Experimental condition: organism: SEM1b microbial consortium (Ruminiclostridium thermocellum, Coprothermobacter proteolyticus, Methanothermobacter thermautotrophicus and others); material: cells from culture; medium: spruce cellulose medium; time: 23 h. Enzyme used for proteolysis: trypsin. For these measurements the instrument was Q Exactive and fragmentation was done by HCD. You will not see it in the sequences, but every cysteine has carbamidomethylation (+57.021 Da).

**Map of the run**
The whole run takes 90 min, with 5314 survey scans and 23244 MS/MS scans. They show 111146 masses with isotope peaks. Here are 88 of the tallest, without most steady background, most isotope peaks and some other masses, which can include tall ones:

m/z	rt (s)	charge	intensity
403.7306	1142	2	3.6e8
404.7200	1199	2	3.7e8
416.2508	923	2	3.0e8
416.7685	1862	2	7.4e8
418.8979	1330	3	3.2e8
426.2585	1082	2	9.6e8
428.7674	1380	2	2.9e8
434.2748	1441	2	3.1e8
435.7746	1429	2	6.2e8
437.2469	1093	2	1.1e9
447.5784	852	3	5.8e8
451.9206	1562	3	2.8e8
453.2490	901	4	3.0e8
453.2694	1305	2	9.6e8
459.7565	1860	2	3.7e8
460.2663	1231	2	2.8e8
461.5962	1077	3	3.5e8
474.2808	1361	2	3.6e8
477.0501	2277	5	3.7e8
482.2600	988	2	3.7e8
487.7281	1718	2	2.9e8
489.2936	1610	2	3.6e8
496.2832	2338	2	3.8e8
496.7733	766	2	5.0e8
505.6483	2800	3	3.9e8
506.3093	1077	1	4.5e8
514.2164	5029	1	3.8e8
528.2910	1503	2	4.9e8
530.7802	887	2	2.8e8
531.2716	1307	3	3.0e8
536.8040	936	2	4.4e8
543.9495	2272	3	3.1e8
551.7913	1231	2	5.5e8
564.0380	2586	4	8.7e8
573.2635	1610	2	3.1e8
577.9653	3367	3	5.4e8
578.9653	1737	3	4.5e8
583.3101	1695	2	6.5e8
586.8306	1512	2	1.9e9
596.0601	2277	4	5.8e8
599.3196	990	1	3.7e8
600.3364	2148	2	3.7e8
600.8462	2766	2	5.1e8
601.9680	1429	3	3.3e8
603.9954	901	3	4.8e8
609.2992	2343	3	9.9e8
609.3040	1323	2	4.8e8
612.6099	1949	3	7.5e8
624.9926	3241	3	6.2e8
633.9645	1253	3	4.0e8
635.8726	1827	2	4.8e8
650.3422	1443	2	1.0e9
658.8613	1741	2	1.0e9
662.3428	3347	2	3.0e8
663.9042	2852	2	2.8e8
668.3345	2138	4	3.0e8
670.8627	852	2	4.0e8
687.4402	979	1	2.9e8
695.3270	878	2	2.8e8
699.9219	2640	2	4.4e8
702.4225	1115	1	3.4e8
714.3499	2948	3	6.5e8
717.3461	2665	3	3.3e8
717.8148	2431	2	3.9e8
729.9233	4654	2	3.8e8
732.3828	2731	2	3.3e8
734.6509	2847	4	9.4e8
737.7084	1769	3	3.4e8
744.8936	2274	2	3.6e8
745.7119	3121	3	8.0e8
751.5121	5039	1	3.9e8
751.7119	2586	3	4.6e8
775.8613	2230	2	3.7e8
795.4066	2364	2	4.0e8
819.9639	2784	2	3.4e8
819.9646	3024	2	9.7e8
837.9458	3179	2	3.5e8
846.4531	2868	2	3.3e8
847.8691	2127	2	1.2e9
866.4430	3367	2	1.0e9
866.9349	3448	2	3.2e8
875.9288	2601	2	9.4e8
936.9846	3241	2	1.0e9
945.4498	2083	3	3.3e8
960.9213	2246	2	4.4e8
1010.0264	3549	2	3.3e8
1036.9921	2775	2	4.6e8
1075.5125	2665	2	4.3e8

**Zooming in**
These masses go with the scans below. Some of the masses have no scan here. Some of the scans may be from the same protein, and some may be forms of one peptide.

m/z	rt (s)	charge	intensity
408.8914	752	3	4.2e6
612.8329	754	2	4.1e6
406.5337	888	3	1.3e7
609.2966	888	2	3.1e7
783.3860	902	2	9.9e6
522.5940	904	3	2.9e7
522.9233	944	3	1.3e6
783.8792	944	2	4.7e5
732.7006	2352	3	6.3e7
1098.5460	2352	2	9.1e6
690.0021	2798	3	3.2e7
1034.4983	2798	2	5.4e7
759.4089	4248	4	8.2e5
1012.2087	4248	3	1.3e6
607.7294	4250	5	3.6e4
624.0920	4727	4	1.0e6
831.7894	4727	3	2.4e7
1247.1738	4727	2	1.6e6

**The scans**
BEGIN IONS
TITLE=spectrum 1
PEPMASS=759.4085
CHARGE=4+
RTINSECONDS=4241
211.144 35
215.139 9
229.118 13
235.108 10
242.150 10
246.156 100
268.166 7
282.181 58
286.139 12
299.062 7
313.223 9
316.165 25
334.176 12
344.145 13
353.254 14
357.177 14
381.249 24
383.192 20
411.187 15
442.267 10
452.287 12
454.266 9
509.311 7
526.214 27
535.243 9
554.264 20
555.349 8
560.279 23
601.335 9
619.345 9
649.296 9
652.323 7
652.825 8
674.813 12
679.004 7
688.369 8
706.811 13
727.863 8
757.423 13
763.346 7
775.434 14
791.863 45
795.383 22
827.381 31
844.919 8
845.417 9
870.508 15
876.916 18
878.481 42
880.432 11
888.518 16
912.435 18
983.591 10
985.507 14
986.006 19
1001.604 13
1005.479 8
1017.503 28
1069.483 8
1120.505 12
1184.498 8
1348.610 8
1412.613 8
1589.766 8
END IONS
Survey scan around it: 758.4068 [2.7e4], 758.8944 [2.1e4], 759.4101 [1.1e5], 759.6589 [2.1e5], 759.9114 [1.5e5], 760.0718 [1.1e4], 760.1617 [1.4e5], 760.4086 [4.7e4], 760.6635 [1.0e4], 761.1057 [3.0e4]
Candidate: FSVLTAVGLLPIAVAGIDIDSM(ox)M(ox)KGAADAR [99%]
Source protein: Glucose-6-phosphate isomerase (pgi, A3DBX9, Acetivibrio thermocellus)
Marked peaks:
* 211.144 = internal-LP
* 215.139 = internal-LT
* 229.118 = internal-ID
* 235.108 = b2
* 242.150 = internal-AVA
* 246.156 = y2
* 282.181 = internal-PIA
* 286.139 = internal-GID
* 316.165 = b3-H2O
* 334.176 = b3
* 344.145 = internal-DID
* 357.177 = internal-AGID
* 381.249 = internal-GLLP
* 452.287 = internal-PIAVA
* 509.311 = internal-PIAVAG
* 535.243 = y10++
* 560.279 = y6
* 601.335 = b6-H2O
* 619.345 = b6
* 649.296 = y12++
* 674.813 = y13-CH4SO++
* 688.369 = y7
* 706.811 = y13++
* 757.423 = b8-H2O
* 763.346 = y14++
* 775.434 = b8
* 791.863 = y15++
* 795.383 = y16-CH4SO++
* 827.381 = y16++
* 844.919 = y17-CH4SO++
* 845.417 = y17-CH4SO++ iso1
* 870.508 = b9-H2O
* 876.916 = y17++
* 880.432 = y18-CH4SO++
* 888.518 = b9
* 912.435 = y18++
* 983.591 = b10-H2O
* 985.507 = y20-CH4SO++
* 986.006 = y20-CH4SO++ iso1
* 1001.604 = b10
* 1005.479 = y10-CH4SO
* 1017.503 = y20++
* 1069.483 = y10
* 1120.505 = y11-CH4SO
* 1184.498 = y11
* 1348.610 = y13-CH4SO
* 1412.613 = y13
* 1589.766 = y16-CH4SO

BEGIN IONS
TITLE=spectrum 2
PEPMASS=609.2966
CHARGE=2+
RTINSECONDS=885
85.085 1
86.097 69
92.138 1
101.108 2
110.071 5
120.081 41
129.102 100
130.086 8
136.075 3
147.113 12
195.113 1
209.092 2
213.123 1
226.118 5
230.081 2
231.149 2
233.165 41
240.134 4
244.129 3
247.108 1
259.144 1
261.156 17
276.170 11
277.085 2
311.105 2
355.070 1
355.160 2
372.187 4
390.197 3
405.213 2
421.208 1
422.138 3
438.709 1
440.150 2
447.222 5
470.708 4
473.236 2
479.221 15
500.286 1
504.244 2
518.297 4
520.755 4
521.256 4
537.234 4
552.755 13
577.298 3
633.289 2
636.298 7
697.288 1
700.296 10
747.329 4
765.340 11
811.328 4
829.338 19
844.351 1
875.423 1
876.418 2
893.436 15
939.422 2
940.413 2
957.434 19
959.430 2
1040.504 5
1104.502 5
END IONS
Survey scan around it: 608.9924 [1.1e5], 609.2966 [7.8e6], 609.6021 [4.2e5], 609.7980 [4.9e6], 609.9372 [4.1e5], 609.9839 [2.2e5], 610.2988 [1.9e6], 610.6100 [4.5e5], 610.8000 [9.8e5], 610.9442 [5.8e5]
Candidate: IFKEYM(ox)ENK [99%]
Source protein: Glucose-6-phosphate isomerase (pgi, A3DBX9, Acetivibrio thermocellus)
Marked peaks:
* 86.097 = imm(L/I)
* 101.108 = imm(K)
* 120.081 = imm(F)
* 129.102 = y1-H2O
* 130.086 = y1-NH3
* 136.075 = imm(Y)
* 147.113 = y1
* 233.165 = a2
* 244.129 = y2-NH3
* 261.156 = b2
* 276.170 = internal-FK
* 277.085 = internal-M(ox)E
* 311.105 = internal-YM(ox)
* 372.187 = y3-H2O
* 390.197 = y3
* 405.213 = internal-FKE
* 421.208 = internal-KEY
* 422.138 = internal-EYM(ox)-H2O
* 440.150 = internal-EYM(ox)
* 470.708 = b7-NH3++
* 473.236 = y4-CH4SO
* 479.221 = b7++
* 500.286 = b4-H2O
* 518.297 = b4
* 520.755 = y8-CH4SO++
* 521.256 = y8-CH4SO++ iso1
* 537.234 = y4
* 552.755 = y8++
* 577.298 = precursor-CH4SO++
* 636.298 = y5-CH4SO
* 700.296 = y5
* 765.340 = y6-CH4SO
* 811.328 = y6-H2O
* 829.338 = y6
* 893.436 = y7-CH4SO
* 939.422 = b7-H2O
* 940.413 = b7-NH3
* 957.434 = b7
* 1040.504 = y8-CH4SO
* 1104.502 = y8

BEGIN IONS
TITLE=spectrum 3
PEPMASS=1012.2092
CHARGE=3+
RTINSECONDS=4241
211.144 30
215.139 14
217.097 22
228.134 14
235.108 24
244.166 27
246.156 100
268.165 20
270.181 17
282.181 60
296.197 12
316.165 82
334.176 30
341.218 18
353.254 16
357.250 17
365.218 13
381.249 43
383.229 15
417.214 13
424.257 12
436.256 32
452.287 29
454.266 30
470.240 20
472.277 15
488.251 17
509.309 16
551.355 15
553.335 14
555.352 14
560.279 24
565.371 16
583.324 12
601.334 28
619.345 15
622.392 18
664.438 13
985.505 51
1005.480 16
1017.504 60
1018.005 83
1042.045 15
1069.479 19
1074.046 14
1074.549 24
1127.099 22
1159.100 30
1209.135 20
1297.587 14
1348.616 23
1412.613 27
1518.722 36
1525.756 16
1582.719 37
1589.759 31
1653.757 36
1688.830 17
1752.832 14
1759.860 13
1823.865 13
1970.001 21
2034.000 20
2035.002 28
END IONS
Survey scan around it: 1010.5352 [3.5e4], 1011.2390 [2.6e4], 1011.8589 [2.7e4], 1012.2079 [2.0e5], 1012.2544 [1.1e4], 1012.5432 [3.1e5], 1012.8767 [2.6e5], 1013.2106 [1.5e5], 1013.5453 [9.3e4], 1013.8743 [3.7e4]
Same neutral mass as scan 1, at another charge and at about the same time. The peaks in common include scan 1's b2, b3, b6, y2, y6, y10, y13 and y20++.
Candidate: FSVLTAVGLLPIAVAGIDIDSM(ox)M(ox)KGAADAR [99%]
Source protein: Glucose-6-phosphate isomerase (pgi, A3DBX9, Acetivibrio thermocellus)
Marked peaks:
* 217.097 = b2-H2O
* 228.134 = internal-AVG
* 235.108 = b2
* 246.156 = y2
* 270.181 = internal-VGL
* 282.181 = internal-PIA
* 316.165 = b3-H2O
* 334.176 = b3
* 341.218 = internal-AVGL
* 381.249 = internal-GLLP
* 452.287 = internal-PIAVA
* 509.309 = internal-PIAVAG
* 560.279 = y6
* 601.334 = b6-H2O
* 619.345 = b6
* 985.505 = y20-CH4SO++
* 1005.480 = y10-CH4SO
* 1017.504 = y20++
* 1018.005 = y20++ iso1
* 1042.045 = y21-CH4SO++
* 1069.479 = y10
* 1074.046 = y21++
* 1074.549 = y21++ iso1
* 1127.099 = y23-CH4SO++
* 1159.100 = y23++
* 1297.587 = y12
* 1348.616 = y13-CH4SO
* 1412.613 = y13
* 1518.722 = y15-CH4SO
* 1582.719 = y15
* 1589.759 = y16-CH4SO
* 1653.757 = y16
* 1688.830 = y17-CH4SO
* 1752.832 = y17
* 1759.860 = y18-CH4SO
* 1823.865 = y18
* 1970.001 = y20-CH4SO
* 2034.000 = y20
* 2035.002 = y20 iso1

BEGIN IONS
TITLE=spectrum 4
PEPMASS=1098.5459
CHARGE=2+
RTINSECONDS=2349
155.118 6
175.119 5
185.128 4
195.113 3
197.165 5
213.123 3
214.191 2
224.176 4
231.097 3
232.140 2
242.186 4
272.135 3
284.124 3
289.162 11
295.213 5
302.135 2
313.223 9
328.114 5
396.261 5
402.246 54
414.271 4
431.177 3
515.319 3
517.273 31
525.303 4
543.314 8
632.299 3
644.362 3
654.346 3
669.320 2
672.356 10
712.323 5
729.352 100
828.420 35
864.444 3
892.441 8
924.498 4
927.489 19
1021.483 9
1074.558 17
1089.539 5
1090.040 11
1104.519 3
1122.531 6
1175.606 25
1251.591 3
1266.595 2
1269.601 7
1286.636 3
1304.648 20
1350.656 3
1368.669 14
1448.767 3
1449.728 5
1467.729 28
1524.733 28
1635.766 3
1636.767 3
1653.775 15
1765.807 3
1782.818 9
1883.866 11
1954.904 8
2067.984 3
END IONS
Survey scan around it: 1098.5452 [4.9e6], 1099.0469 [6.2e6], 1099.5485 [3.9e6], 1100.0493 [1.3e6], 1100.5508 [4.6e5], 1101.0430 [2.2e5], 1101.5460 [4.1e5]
Candidate: KLATEEGYETFVVPDDIGGR [99%]
Source protein: Glucose-6-phosphate isomerase (pgi, A3DBX9, Acetivibrio thermocellus)
Marked peaks:
* 175.119 = y1
* 185.128 = internal-LA
* 214.191 = a2
* 224.176 = b2-H2O
* 231.097 = internal-TE
* 232.140 = y2
* 242.186 = b2
* 272.135 = y3-NH3
* 284.124 = internal-ATE-H2O
* 289.162 = y3
* 295.213 = b3-H2O
* 302.135 = internal-ATE
* 313.223 = b3
* 328.114 = internal-PDD
* 396.261 = b4-H2O
* 402.246 = y4
* 414.271 = b4
* 431.177 = internal-ATEE
* 515.319 = a5
* 517.273 = y5
* 525.303 = b5-H2O
* 543.314 = b5
* 632.299 = y6
* 644.362 = a6
* 654.346 = b6-H2O
* 672.356 = b6
* 712.323 = y7-NH3
* 729.352 = y7
* 828.420 = y8
* 864.444 = a8
* 892.441 = b8
* 927.489 = y9
* 1021.483 = b9
* 1074.558 = y10
* 1089.539 = precursor-H2O++
* 1090.040 = precursor-NH3++
* 1104.519 = b10-H2O
* 1122.531 = b10
* 1175.606 = y11
* 1251.591 = b11-H2O
* 1269.601 = b11
* 1286.636 = y12-H2O
* 1304.648 = y12
* 1350.656 = b12-H2O
* 1368.669 = b12
* 1449.728 = b13-H2O
* 1467.729 = b13
* 1524.733 = y14
* 1635.766 = y15-H2O
* 1636.767 = y15-H2O iso1
* 1653.775 = y15
* 1782.818 = y16
* 1883.866 = y17
* 1954.904 = y18
* 2067.984 = y19

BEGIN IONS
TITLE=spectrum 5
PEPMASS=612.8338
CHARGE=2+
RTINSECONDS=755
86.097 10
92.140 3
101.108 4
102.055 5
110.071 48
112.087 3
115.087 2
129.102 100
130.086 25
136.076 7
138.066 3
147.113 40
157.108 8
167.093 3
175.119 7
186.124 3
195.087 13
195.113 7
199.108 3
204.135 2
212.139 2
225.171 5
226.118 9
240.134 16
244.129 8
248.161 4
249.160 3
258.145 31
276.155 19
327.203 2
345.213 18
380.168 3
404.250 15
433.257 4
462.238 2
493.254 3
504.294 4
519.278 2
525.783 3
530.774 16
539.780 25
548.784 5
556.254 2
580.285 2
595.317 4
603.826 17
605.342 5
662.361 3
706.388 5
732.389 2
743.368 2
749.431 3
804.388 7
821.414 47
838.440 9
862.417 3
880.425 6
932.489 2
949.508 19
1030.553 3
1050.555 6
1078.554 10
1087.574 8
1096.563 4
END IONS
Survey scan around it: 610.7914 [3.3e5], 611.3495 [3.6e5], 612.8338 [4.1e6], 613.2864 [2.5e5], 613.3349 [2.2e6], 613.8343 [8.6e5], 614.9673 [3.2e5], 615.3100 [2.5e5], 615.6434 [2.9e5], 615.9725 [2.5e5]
Candidate: RIYATTDKEK [99%]
Source protein: Glucose-6-phosphate isomerase (pgi, A3DBX9, Acetivibrio thermocellus)
Marked peaks:
* 86.097 = imm(L/I)
* 101.108 = imm(K)
* 102.055 = imm(E)
* 112.087 = imm(R-NH3)
* 129.102 = y1-H2O
* 130.086 = y1-NH3
* 136.076 = imm(Y)
* 147.113 = y1
* 244.129 = internal-DK
* 258.145 = y2-H2O
* 276.155 = y2
* 404.250 = y3
* 433.257 = b3
* 504.294 = b4
* 519.278 = y4
* 530.774 = b9-H2O++
* 539.780 = b9++
* 603.826 = precursor-H2O++
* 605.342 = b5
* 706.388 = b6
* 804.388 = b7-NH3
* 821.414 = b7
* 932.489 = b8-NH3
* 949.508 = b8
* 1050.555 = y9-H2O
* 1078.554 = b9

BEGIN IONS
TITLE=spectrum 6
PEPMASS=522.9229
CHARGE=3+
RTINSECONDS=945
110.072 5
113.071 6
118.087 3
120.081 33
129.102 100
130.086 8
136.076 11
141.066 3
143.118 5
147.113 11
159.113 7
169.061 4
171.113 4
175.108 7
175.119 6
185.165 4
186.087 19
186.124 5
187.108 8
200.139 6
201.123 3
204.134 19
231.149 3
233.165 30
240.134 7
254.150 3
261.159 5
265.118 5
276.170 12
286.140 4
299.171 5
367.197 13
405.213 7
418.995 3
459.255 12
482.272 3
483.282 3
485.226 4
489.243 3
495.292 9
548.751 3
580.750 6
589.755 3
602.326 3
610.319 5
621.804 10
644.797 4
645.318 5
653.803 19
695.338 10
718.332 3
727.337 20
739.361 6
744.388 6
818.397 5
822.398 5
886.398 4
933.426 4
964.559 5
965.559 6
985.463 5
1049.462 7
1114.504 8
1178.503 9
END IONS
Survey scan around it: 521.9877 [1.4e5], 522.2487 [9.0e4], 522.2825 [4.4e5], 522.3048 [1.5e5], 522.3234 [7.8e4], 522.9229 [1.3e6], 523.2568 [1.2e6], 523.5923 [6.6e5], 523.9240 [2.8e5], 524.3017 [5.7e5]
Against scan 2, the neutral mass is about 349.17 Da heavier. The peaks in common include scan 2's b2 and y1. Shifted by that mass, divided by the ion's charge: that scan's y3 to 739.361 (y6 here), y4 to 886.398 (y7 here), y5 to 1049.462 (y8 here), y6 to 1178.503 (y9 here), y8++ to 727.337 (y11++ here).
Candidate: IFKEYM(ox)EN(deam)KYGK [99%]
Source protein: Glucose-6-phosphate isomerase (pgi, A3DBX9, Acetivibrio thermocellus)
Marked peaks:
* 120.081 = imm(F)
* 129.102 = y1-H2O
* 130.086 = y1-NH3
* 136.076 = imm(Y)
* 147.113 = y1
* 186.124 = b3-H2O++
* 187.108 = y2-NH3
* 204.134 = y2
* 233.165 = a2
* 261.159 = b2
* 276.170 = internal-FK
* 367.197 = y3
* 405.213 = internal-FKE
* 485.226 = y11+++
* 495.292 = y4
* 580.750 = y9-H2O++
* 589.755 = y9++
* 610.319 = y5
* 621.804 = y10-CH4SO++
* 644.797 = y10-H2O++
* 653.803 = y10++
* 695.338 = y11-CH4SO++
* 718.332 = y11-H2O++
* 727.337 = y11++
* 739.361 = y6
* 822.398 = y7-CH4SO
* 886.398 = y7
* 985.463 = y8-CH4SO
* 1049.462 = y8
* 1114.504 = y9-CH4SO
* 1178.503 = y9

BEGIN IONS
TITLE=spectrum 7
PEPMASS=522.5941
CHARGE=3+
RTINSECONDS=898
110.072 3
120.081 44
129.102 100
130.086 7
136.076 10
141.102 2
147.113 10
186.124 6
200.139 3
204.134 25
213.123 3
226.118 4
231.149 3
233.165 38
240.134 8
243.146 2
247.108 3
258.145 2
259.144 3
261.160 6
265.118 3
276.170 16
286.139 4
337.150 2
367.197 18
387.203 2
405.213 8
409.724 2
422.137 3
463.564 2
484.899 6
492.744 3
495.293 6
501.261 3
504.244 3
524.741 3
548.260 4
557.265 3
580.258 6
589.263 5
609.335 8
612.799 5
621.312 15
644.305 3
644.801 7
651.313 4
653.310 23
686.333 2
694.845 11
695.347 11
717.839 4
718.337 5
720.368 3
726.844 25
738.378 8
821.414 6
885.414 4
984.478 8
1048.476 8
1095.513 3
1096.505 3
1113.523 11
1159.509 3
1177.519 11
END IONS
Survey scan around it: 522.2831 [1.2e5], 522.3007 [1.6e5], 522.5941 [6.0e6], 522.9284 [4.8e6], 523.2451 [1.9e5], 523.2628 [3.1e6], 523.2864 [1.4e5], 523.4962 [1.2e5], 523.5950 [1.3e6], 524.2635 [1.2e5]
Against scan 6, this peptide measures about 0.99 Da lighter. Shared peaks include scan 6's b2, y1, y2, y3 and y4. Moved by the same mass: scan 6's y5 to 609.335, y6 to 738.378, y7 to 885.414, y8 to 1048.476, y9 to 1177.519.
Candidate: IFKEYM(ox)ENKYGK [99%]
Source protein: Glucose-6-phosphate isomerase (pgi, A3DBX9, Acetivibrio thermocellus)
Marked peaks:
* 120.081 = imm(F)
* 129.102 = y1-H2O
* 130.086 = y1-NH3
* 136.076 = imm(Y)
* 147.113 = y1
* 186.124 = b3-H2O++
* 204.134 = y2
* 233.165 = a2
* 240.134 = internal-KE-H2O
* 243.146 = internal-NK
* 258.145 = internal-KE
* 261.160 = b2
* 276.170 = internal-FK
* 367.197 = y3
* 387.203 = internal-FKE-H2O
* 405.213 = internal-FKE
* 484.899 = y11+++
* 492.744 = y8-CH4SO++
* 495.293 = y4
* 501.261 = precursor-CH4SO+++
* 524.741 = y8++
* 557.265 = y9-CH4SO++
* 580.258 = y9-H2O++
* 589.263 = y9++
* 609.335 = y5
* 621.312 = y10-CH4SO++
* 644.305 = y10-H2O++
* 644.801 = y10-NH3++
* 653.310 = y10++
* 694.845 = y11-CH4SO++
* 695.347 = y11-CH4SO++ iso1
* 717.839 = y11-H2O++
* 718.337 = y11-NH3++
* 720.368 = y6-H2O
* 726.844 = y11++
* 738.378 = y6
* 821.414 = y7-CH4SO
* 885.414 = y7
* 984.478 = y8-CH4SO
* 1048.476 = y8
* 1113.523 = y9-CH4SO
* 1159.509 = y9-H2O
* 1177.519 = y9

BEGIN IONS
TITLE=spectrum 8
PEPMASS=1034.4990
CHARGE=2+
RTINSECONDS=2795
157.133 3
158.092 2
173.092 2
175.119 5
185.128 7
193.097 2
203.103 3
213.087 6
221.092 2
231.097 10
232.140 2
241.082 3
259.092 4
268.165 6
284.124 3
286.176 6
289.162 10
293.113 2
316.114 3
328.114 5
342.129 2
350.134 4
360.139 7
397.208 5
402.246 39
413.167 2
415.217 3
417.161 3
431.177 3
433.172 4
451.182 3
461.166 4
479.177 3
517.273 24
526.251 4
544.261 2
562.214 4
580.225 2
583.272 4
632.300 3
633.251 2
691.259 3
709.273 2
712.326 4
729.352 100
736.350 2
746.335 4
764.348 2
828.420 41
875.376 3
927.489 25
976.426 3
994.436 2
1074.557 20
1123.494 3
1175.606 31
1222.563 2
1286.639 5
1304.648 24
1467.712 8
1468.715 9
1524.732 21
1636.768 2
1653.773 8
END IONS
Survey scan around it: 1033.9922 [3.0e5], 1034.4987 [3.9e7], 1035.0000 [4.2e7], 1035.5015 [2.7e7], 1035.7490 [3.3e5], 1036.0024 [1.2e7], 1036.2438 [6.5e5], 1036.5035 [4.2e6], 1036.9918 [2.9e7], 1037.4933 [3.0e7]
Compared with scan 4, this peptide measures about 128.09 Da lighter. Shared peaks include that scan's y7, y8, y9, y10, y11, y12, y14 and y15. Shifted by that mass: scan 4's b3 to 185.128 (b2 here), b4 to 286.176 (b3 here), b5 to 415.217 (b4 here), b6 to 544.261 (b5 here), b8 to 764.348 (b7 here).
Candidate: LATEEGYETFVVPDDIGGR [99%]
Source protein: Glucose-6-phosphate isomerase (pgi, A3DBX9, Acetivibrio thermocellus)
Marked peaks:
* 157.133 = a2
* 158.092 = y1-NH3
* 173.092 = internal-AT
* 175.119 = y1
* 185.128 = b2
* 193.097 = internal-GY-CO
* 203.103 = internal-TE-CO
* 213.087 = internal-PD
* 221.092 = internal-GY
* 231.097 = internal-TE
* 232.140 = y2
* 241.082 = internal-EE-H2O
* 259.092 = internal-EE
* 268.165 = b3-H2O
* 286.176 = b3
* 289.162 = y3
* 293.113 = internal-YE
* 316.114 = internal-EEG
* 328.114 = internal-PDD
* 342.129 = internal-TEE-H2O
* 350.134 = internal-EGY
* 360.139 = internal-TEE
* 397.208 = b4-H2O
* 402.246 = y4
* 415.217 = b4
* 417.161 = internal-TEEG
* 431.177 = internal-ATEE
* 451.182 = internal-GYET
* 479.177 = internal-EEGY
* 517.273 = y5
* 526.251 = b5-H2O
* 544.261 = b5
* 583.272 = b6-H2O
* 632.300 = y6
* 712.326 = y7-NH3
* 729.352 = y7
* 736.350 = a7
* 746.335 = b7-H2O
* 764.348 = b7
* 828.420 = y8
* 875.376 = b8-H2O
* 927.489 = y9
* 976.426 = b9-H2O
* 994.436 = b9
* 1074.557 = y10
* 1123.494 = b10-H2O
* 1175.606 = y11
* 1222.563 = b11-H2O
* 1286.639 = y12-H2O
* 1304.648 = y12
* 1467.712 = y13
* 1468.715 = y13 iso1
* 1524.732 = y14
* 1653.773 = y15

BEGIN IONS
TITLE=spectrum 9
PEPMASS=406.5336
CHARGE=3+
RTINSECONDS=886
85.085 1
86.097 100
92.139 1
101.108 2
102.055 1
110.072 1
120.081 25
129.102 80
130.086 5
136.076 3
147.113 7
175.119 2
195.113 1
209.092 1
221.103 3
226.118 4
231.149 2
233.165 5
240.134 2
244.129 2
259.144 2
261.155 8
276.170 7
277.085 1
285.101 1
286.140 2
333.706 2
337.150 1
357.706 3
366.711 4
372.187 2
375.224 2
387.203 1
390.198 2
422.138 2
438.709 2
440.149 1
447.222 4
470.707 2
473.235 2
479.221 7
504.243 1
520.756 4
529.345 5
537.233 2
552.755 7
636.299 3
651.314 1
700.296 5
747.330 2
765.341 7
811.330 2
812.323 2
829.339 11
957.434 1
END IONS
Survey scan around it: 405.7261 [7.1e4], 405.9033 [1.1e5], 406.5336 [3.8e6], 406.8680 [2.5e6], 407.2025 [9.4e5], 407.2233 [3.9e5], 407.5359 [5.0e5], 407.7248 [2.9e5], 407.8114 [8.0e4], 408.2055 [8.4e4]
The same neutral mass as scan 2, in a different charge state and at about the same time. Recurring here: that scan's b7, b7++, y1, y3, y4, y5, y6 and y8++.
Candidate: IFKEYM(ox)ENK [99%]
Source protein: Glucose-6-phosphate isomerase (pgi, A3DBX9, Acetivibrio thermocellus)
Marked peaks:
* 86.097 = imm(L/I)
* 101.108 = imm(K)
* 102.055 = imm(E)
* 120.081 = imm(F)
* 129.102 = y1-H2O
* 130.086 = y1-NH3
* 136.076 = imm(Y)
* 147.113 = y1
* 233.165 = a2
* 244.129 = y2-NH3
* 276.170 = internal-FK
* 277.085 = internal-M(ox)E
* 372.187 = y3-H2O
* 390.198 = y3
* 422.138 = internal-EYM(ox)-H2O
* 440.149 = internal-EYM(ox)
* 470.707 = b7-NH3++
* 473.235 = y4-CH4SO
* 479.221 = b7++
* 520.756 = y8-CH4SO++
* 537.233 = y4
* 552.755 = y8++
* 636.299 = y5-CH4SO
* 700.296 = y5
* 765.341 = y6-CH4SO
* 811.330 = y6-H2O
* 829.339 = y6
* 957.434 = b7

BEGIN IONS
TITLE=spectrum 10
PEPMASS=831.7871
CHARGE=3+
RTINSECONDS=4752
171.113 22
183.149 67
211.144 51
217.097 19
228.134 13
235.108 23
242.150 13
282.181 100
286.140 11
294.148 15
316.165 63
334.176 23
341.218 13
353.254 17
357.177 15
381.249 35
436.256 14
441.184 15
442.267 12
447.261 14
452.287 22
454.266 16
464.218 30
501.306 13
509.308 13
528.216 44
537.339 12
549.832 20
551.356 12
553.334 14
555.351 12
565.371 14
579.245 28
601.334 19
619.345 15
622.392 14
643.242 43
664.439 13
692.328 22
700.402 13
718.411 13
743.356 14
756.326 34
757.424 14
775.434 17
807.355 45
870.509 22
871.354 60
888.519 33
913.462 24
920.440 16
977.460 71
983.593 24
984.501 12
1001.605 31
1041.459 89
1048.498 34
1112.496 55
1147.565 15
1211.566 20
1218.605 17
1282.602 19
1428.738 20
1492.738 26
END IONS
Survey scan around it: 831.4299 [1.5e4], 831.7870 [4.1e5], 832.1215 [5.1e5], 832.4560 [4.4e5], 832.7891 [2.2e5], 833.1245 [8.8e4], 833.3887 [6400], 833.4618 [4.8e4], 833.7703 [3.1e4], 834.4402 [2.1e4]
Relative to scan 1, this peptide measures about 541.27 Da lighter. Recurring here: that scan's b2, b3, b6, b8, b9 and b10. Shifted by that mass: scan 1's y10 to 528.216 (y4 here), y11 to 643.242 (y5 here), y13 to 871.354 (y7 here).
Candidate: FSVLTAVGLLPIAVAGIDIDSM(ox)M(ox)K [99%]
Source protein: Glucose-6-phosphate isomerase (pgi, A3DBX9, Acetivibrio thermocellus)
Marked peaks:
* 171.113 = internal-AV
* 183.149 = internal-LP-CO
* 211.144 = internal-LP
* 217.097 = b2-H2O
* 228.134 = internal-AVG
* 235.108 = b2
* 242.150 = internal-AVA
* 282.181 = internal-PIA
* 286.140 = internal-GID
* 294.148 = y2
* 316.165 = b3-H2O
* 334.176 = b3
* 341.218 = internal-AVGL
* 357.177 = internal-AGID
* 381.249 = internal-GLLP
* 441.184 = y3
* 447.261 = b4
* 452.287 = internal-PIAVA
* 464.218 = y4-CH4SO
* 509.308 = internal-PIAVAG
* 528.216 = y4
* 579.245 = y5-CH4SO
* 601.334 = b6-H2O
* 619.345 = b6
* 643.242 = y5
* 692.328 = y6-CH4SO
* 700.402 = b7-H2O
* 718.411 = b7
* 756.326 = y6
* 757.424 = b8-H2O
* 775.434 = b8
* 807.355 = y7-CH4SO
* 870.509 = b9-H2O
* 871.354 = y7
* 888.519 = b9
* 920.440 = y8-CH4SO
* 977.460 = y9-CH4SO
* 983.593 = b10-H2O
* 1001.605 = b10
* 1041.459 = y9
* 1048.498 = y10-CH4SO
* 1112.496 = y10
* 1147.565 = y11-CH4SO
* 1211.566 = y11
* 1218.605 = y12-CH4SO
* 1282.602 = y12
* 1428.738 = y14-CH4SO
* 1492.738 = y14

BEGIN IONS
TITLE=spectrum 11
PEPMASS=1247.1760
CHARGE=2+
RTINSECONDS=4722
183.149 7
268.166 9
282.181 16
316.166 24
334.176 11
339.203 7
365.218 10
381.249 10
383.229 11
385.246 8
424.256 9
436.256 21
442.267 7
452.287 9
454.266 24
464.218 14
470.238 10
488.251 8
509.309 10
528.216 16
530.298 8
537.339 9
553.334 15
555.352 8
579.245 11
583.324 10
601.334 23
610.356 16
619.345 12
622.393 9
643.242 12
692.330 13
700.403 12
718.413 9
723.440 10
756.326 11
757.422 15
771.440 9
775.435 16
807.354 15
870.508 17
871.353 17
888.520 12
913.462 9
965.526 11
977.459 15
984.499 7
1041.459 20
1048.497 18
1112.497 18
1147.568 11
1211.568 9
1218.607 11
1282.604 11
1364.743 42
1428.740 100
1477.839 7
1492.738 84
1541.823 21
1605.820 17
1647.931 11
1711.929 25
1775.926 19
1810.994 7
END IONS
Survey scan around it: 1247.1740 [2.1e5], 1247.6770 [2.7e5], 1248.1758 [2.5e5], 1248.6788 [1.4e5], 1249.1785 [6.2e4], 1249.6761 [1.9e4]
Same neutral mass as scan 10, in a different charge state and at about the same time. Shared peaks include scan 10's y5, y6, y7, y9, y10, y11, y12 and y14.
Candidate: FSVLTAVGLLPIAVAGIDIDSM(ox)M(ox)K [99%]
Source protein: Glucose-6-phosphate isomerase (pgi, A3DBX9, Acetivibrio thermocellus)
Marked peaks:
* 282.181 = internal-PIA
* 316.166 = b3-H2O
* 334.176 = b3
* 381.249 = internal-GLLP
* 385.246 = internal-VLTA
* 452.287 = internal-PIAVA
* 464.218 = y4-CH4SO
* 509.309 = internal-PIAVAG
* 528.216 = y4
* 530.298 = b5-H2O
* 579.245 = y5-CH4SO
* 601.334 = b6-H2O
* 619.345 = b6
* 643.242 = y5
* 692.330 = y6-CH4SO
* 700.403 = b7-H2O
* 718.413 = b7
* 756.326 = y6
* 757.422 = b8-H2O
* 775.435 = b8
* 807.354 = y7-CH4SO
* 870.508 = b9-H2O
* 871.353 = y7
* 888.520 = b9
* 977.459 = y9-CH4SO
* 1041.459 = y9
* 1048.497 = y10-CH4SO
* 1112.497 = y10
* 1147.568 = y11-CH4SO
* 1211.568 = y11
* 1218.607 = y12-CH4SO
* 1282.604 = y12
* 1428.740 = y14-CH4SO
* 1492.738 = y14
* 1541.823 = y15-CH4SO
* 1605.820 = y15
* 1711.929 = y17-CH4SO
* 1775.926 = y17
* 1810.994 = y18-CH4SO

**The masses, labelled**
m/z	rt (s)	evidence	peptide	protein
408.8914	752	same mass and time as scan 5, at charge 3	RIYATTDKEK	pgi
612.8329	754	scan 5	RIYATTDKEK	pgi
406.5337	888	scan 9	IFKEYM(ox)ENK	pgi
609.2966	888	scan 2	IFKEYM(ox)ENK	pgi
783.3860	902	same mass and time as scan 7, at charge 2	IFKEYM(ox)ENKYGK	pgi
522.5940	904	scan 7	IFKEYM(ox)ENKYGK	pgi
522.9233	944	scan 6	IFKEYM(ox)EN(deam)KYGK	pgi
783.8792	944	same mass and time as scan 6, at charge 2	IFKEYM(ox)EN(deam)KYGK	pgi
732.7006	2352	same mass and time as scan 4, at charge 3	KLATEEGYETFVVPDDIGGR	pgi
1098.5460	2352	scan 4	KLATEEGYETFVVPDDIGGR	pgi
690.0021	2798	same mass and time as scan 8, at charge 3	LATEEGYETFVVPDDIGGR	pgi
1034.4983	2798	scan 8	LATEEGYETFVVPDDIGGR	pgi
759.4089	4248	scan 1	FSVLTAVGLLPIAVAGIDIDSM(ox)M(ox)KGAADAR	pgi
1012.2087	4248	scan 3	FSVLTAVGLLPIAVAGIDIDSM(ox)M(ox)KGAADAR	pgi
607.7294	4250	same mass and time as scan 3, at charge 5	FSVLTAVGLLPIAVAGIDIDSM(ox)M(ox)KGAADAR	pgi
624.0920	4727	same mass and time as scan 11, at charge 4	FSVLTAVGLLPIAVAGIDIDSM(ox)M(ox)K	pgi
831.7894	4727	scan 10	FSVLTAVGLLPIAVAGIDIDSM(ox)M(ox)K	pgi
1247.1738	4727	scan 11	FSVLTAVGLLPIAVAGIDIDSM(ox)M(ox)K	pgi

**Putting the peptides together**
- Scans 1, 2, 3, 4, 5, 6, 7, 8, 9, 10 and 11: 7 peptides of Glucose-6-phosphate isomerase (pgi, A3DBX9, Acetivibrio thermocellus). These scans cover residues 157-168, 174-183 and 188-237 of its 448 residues.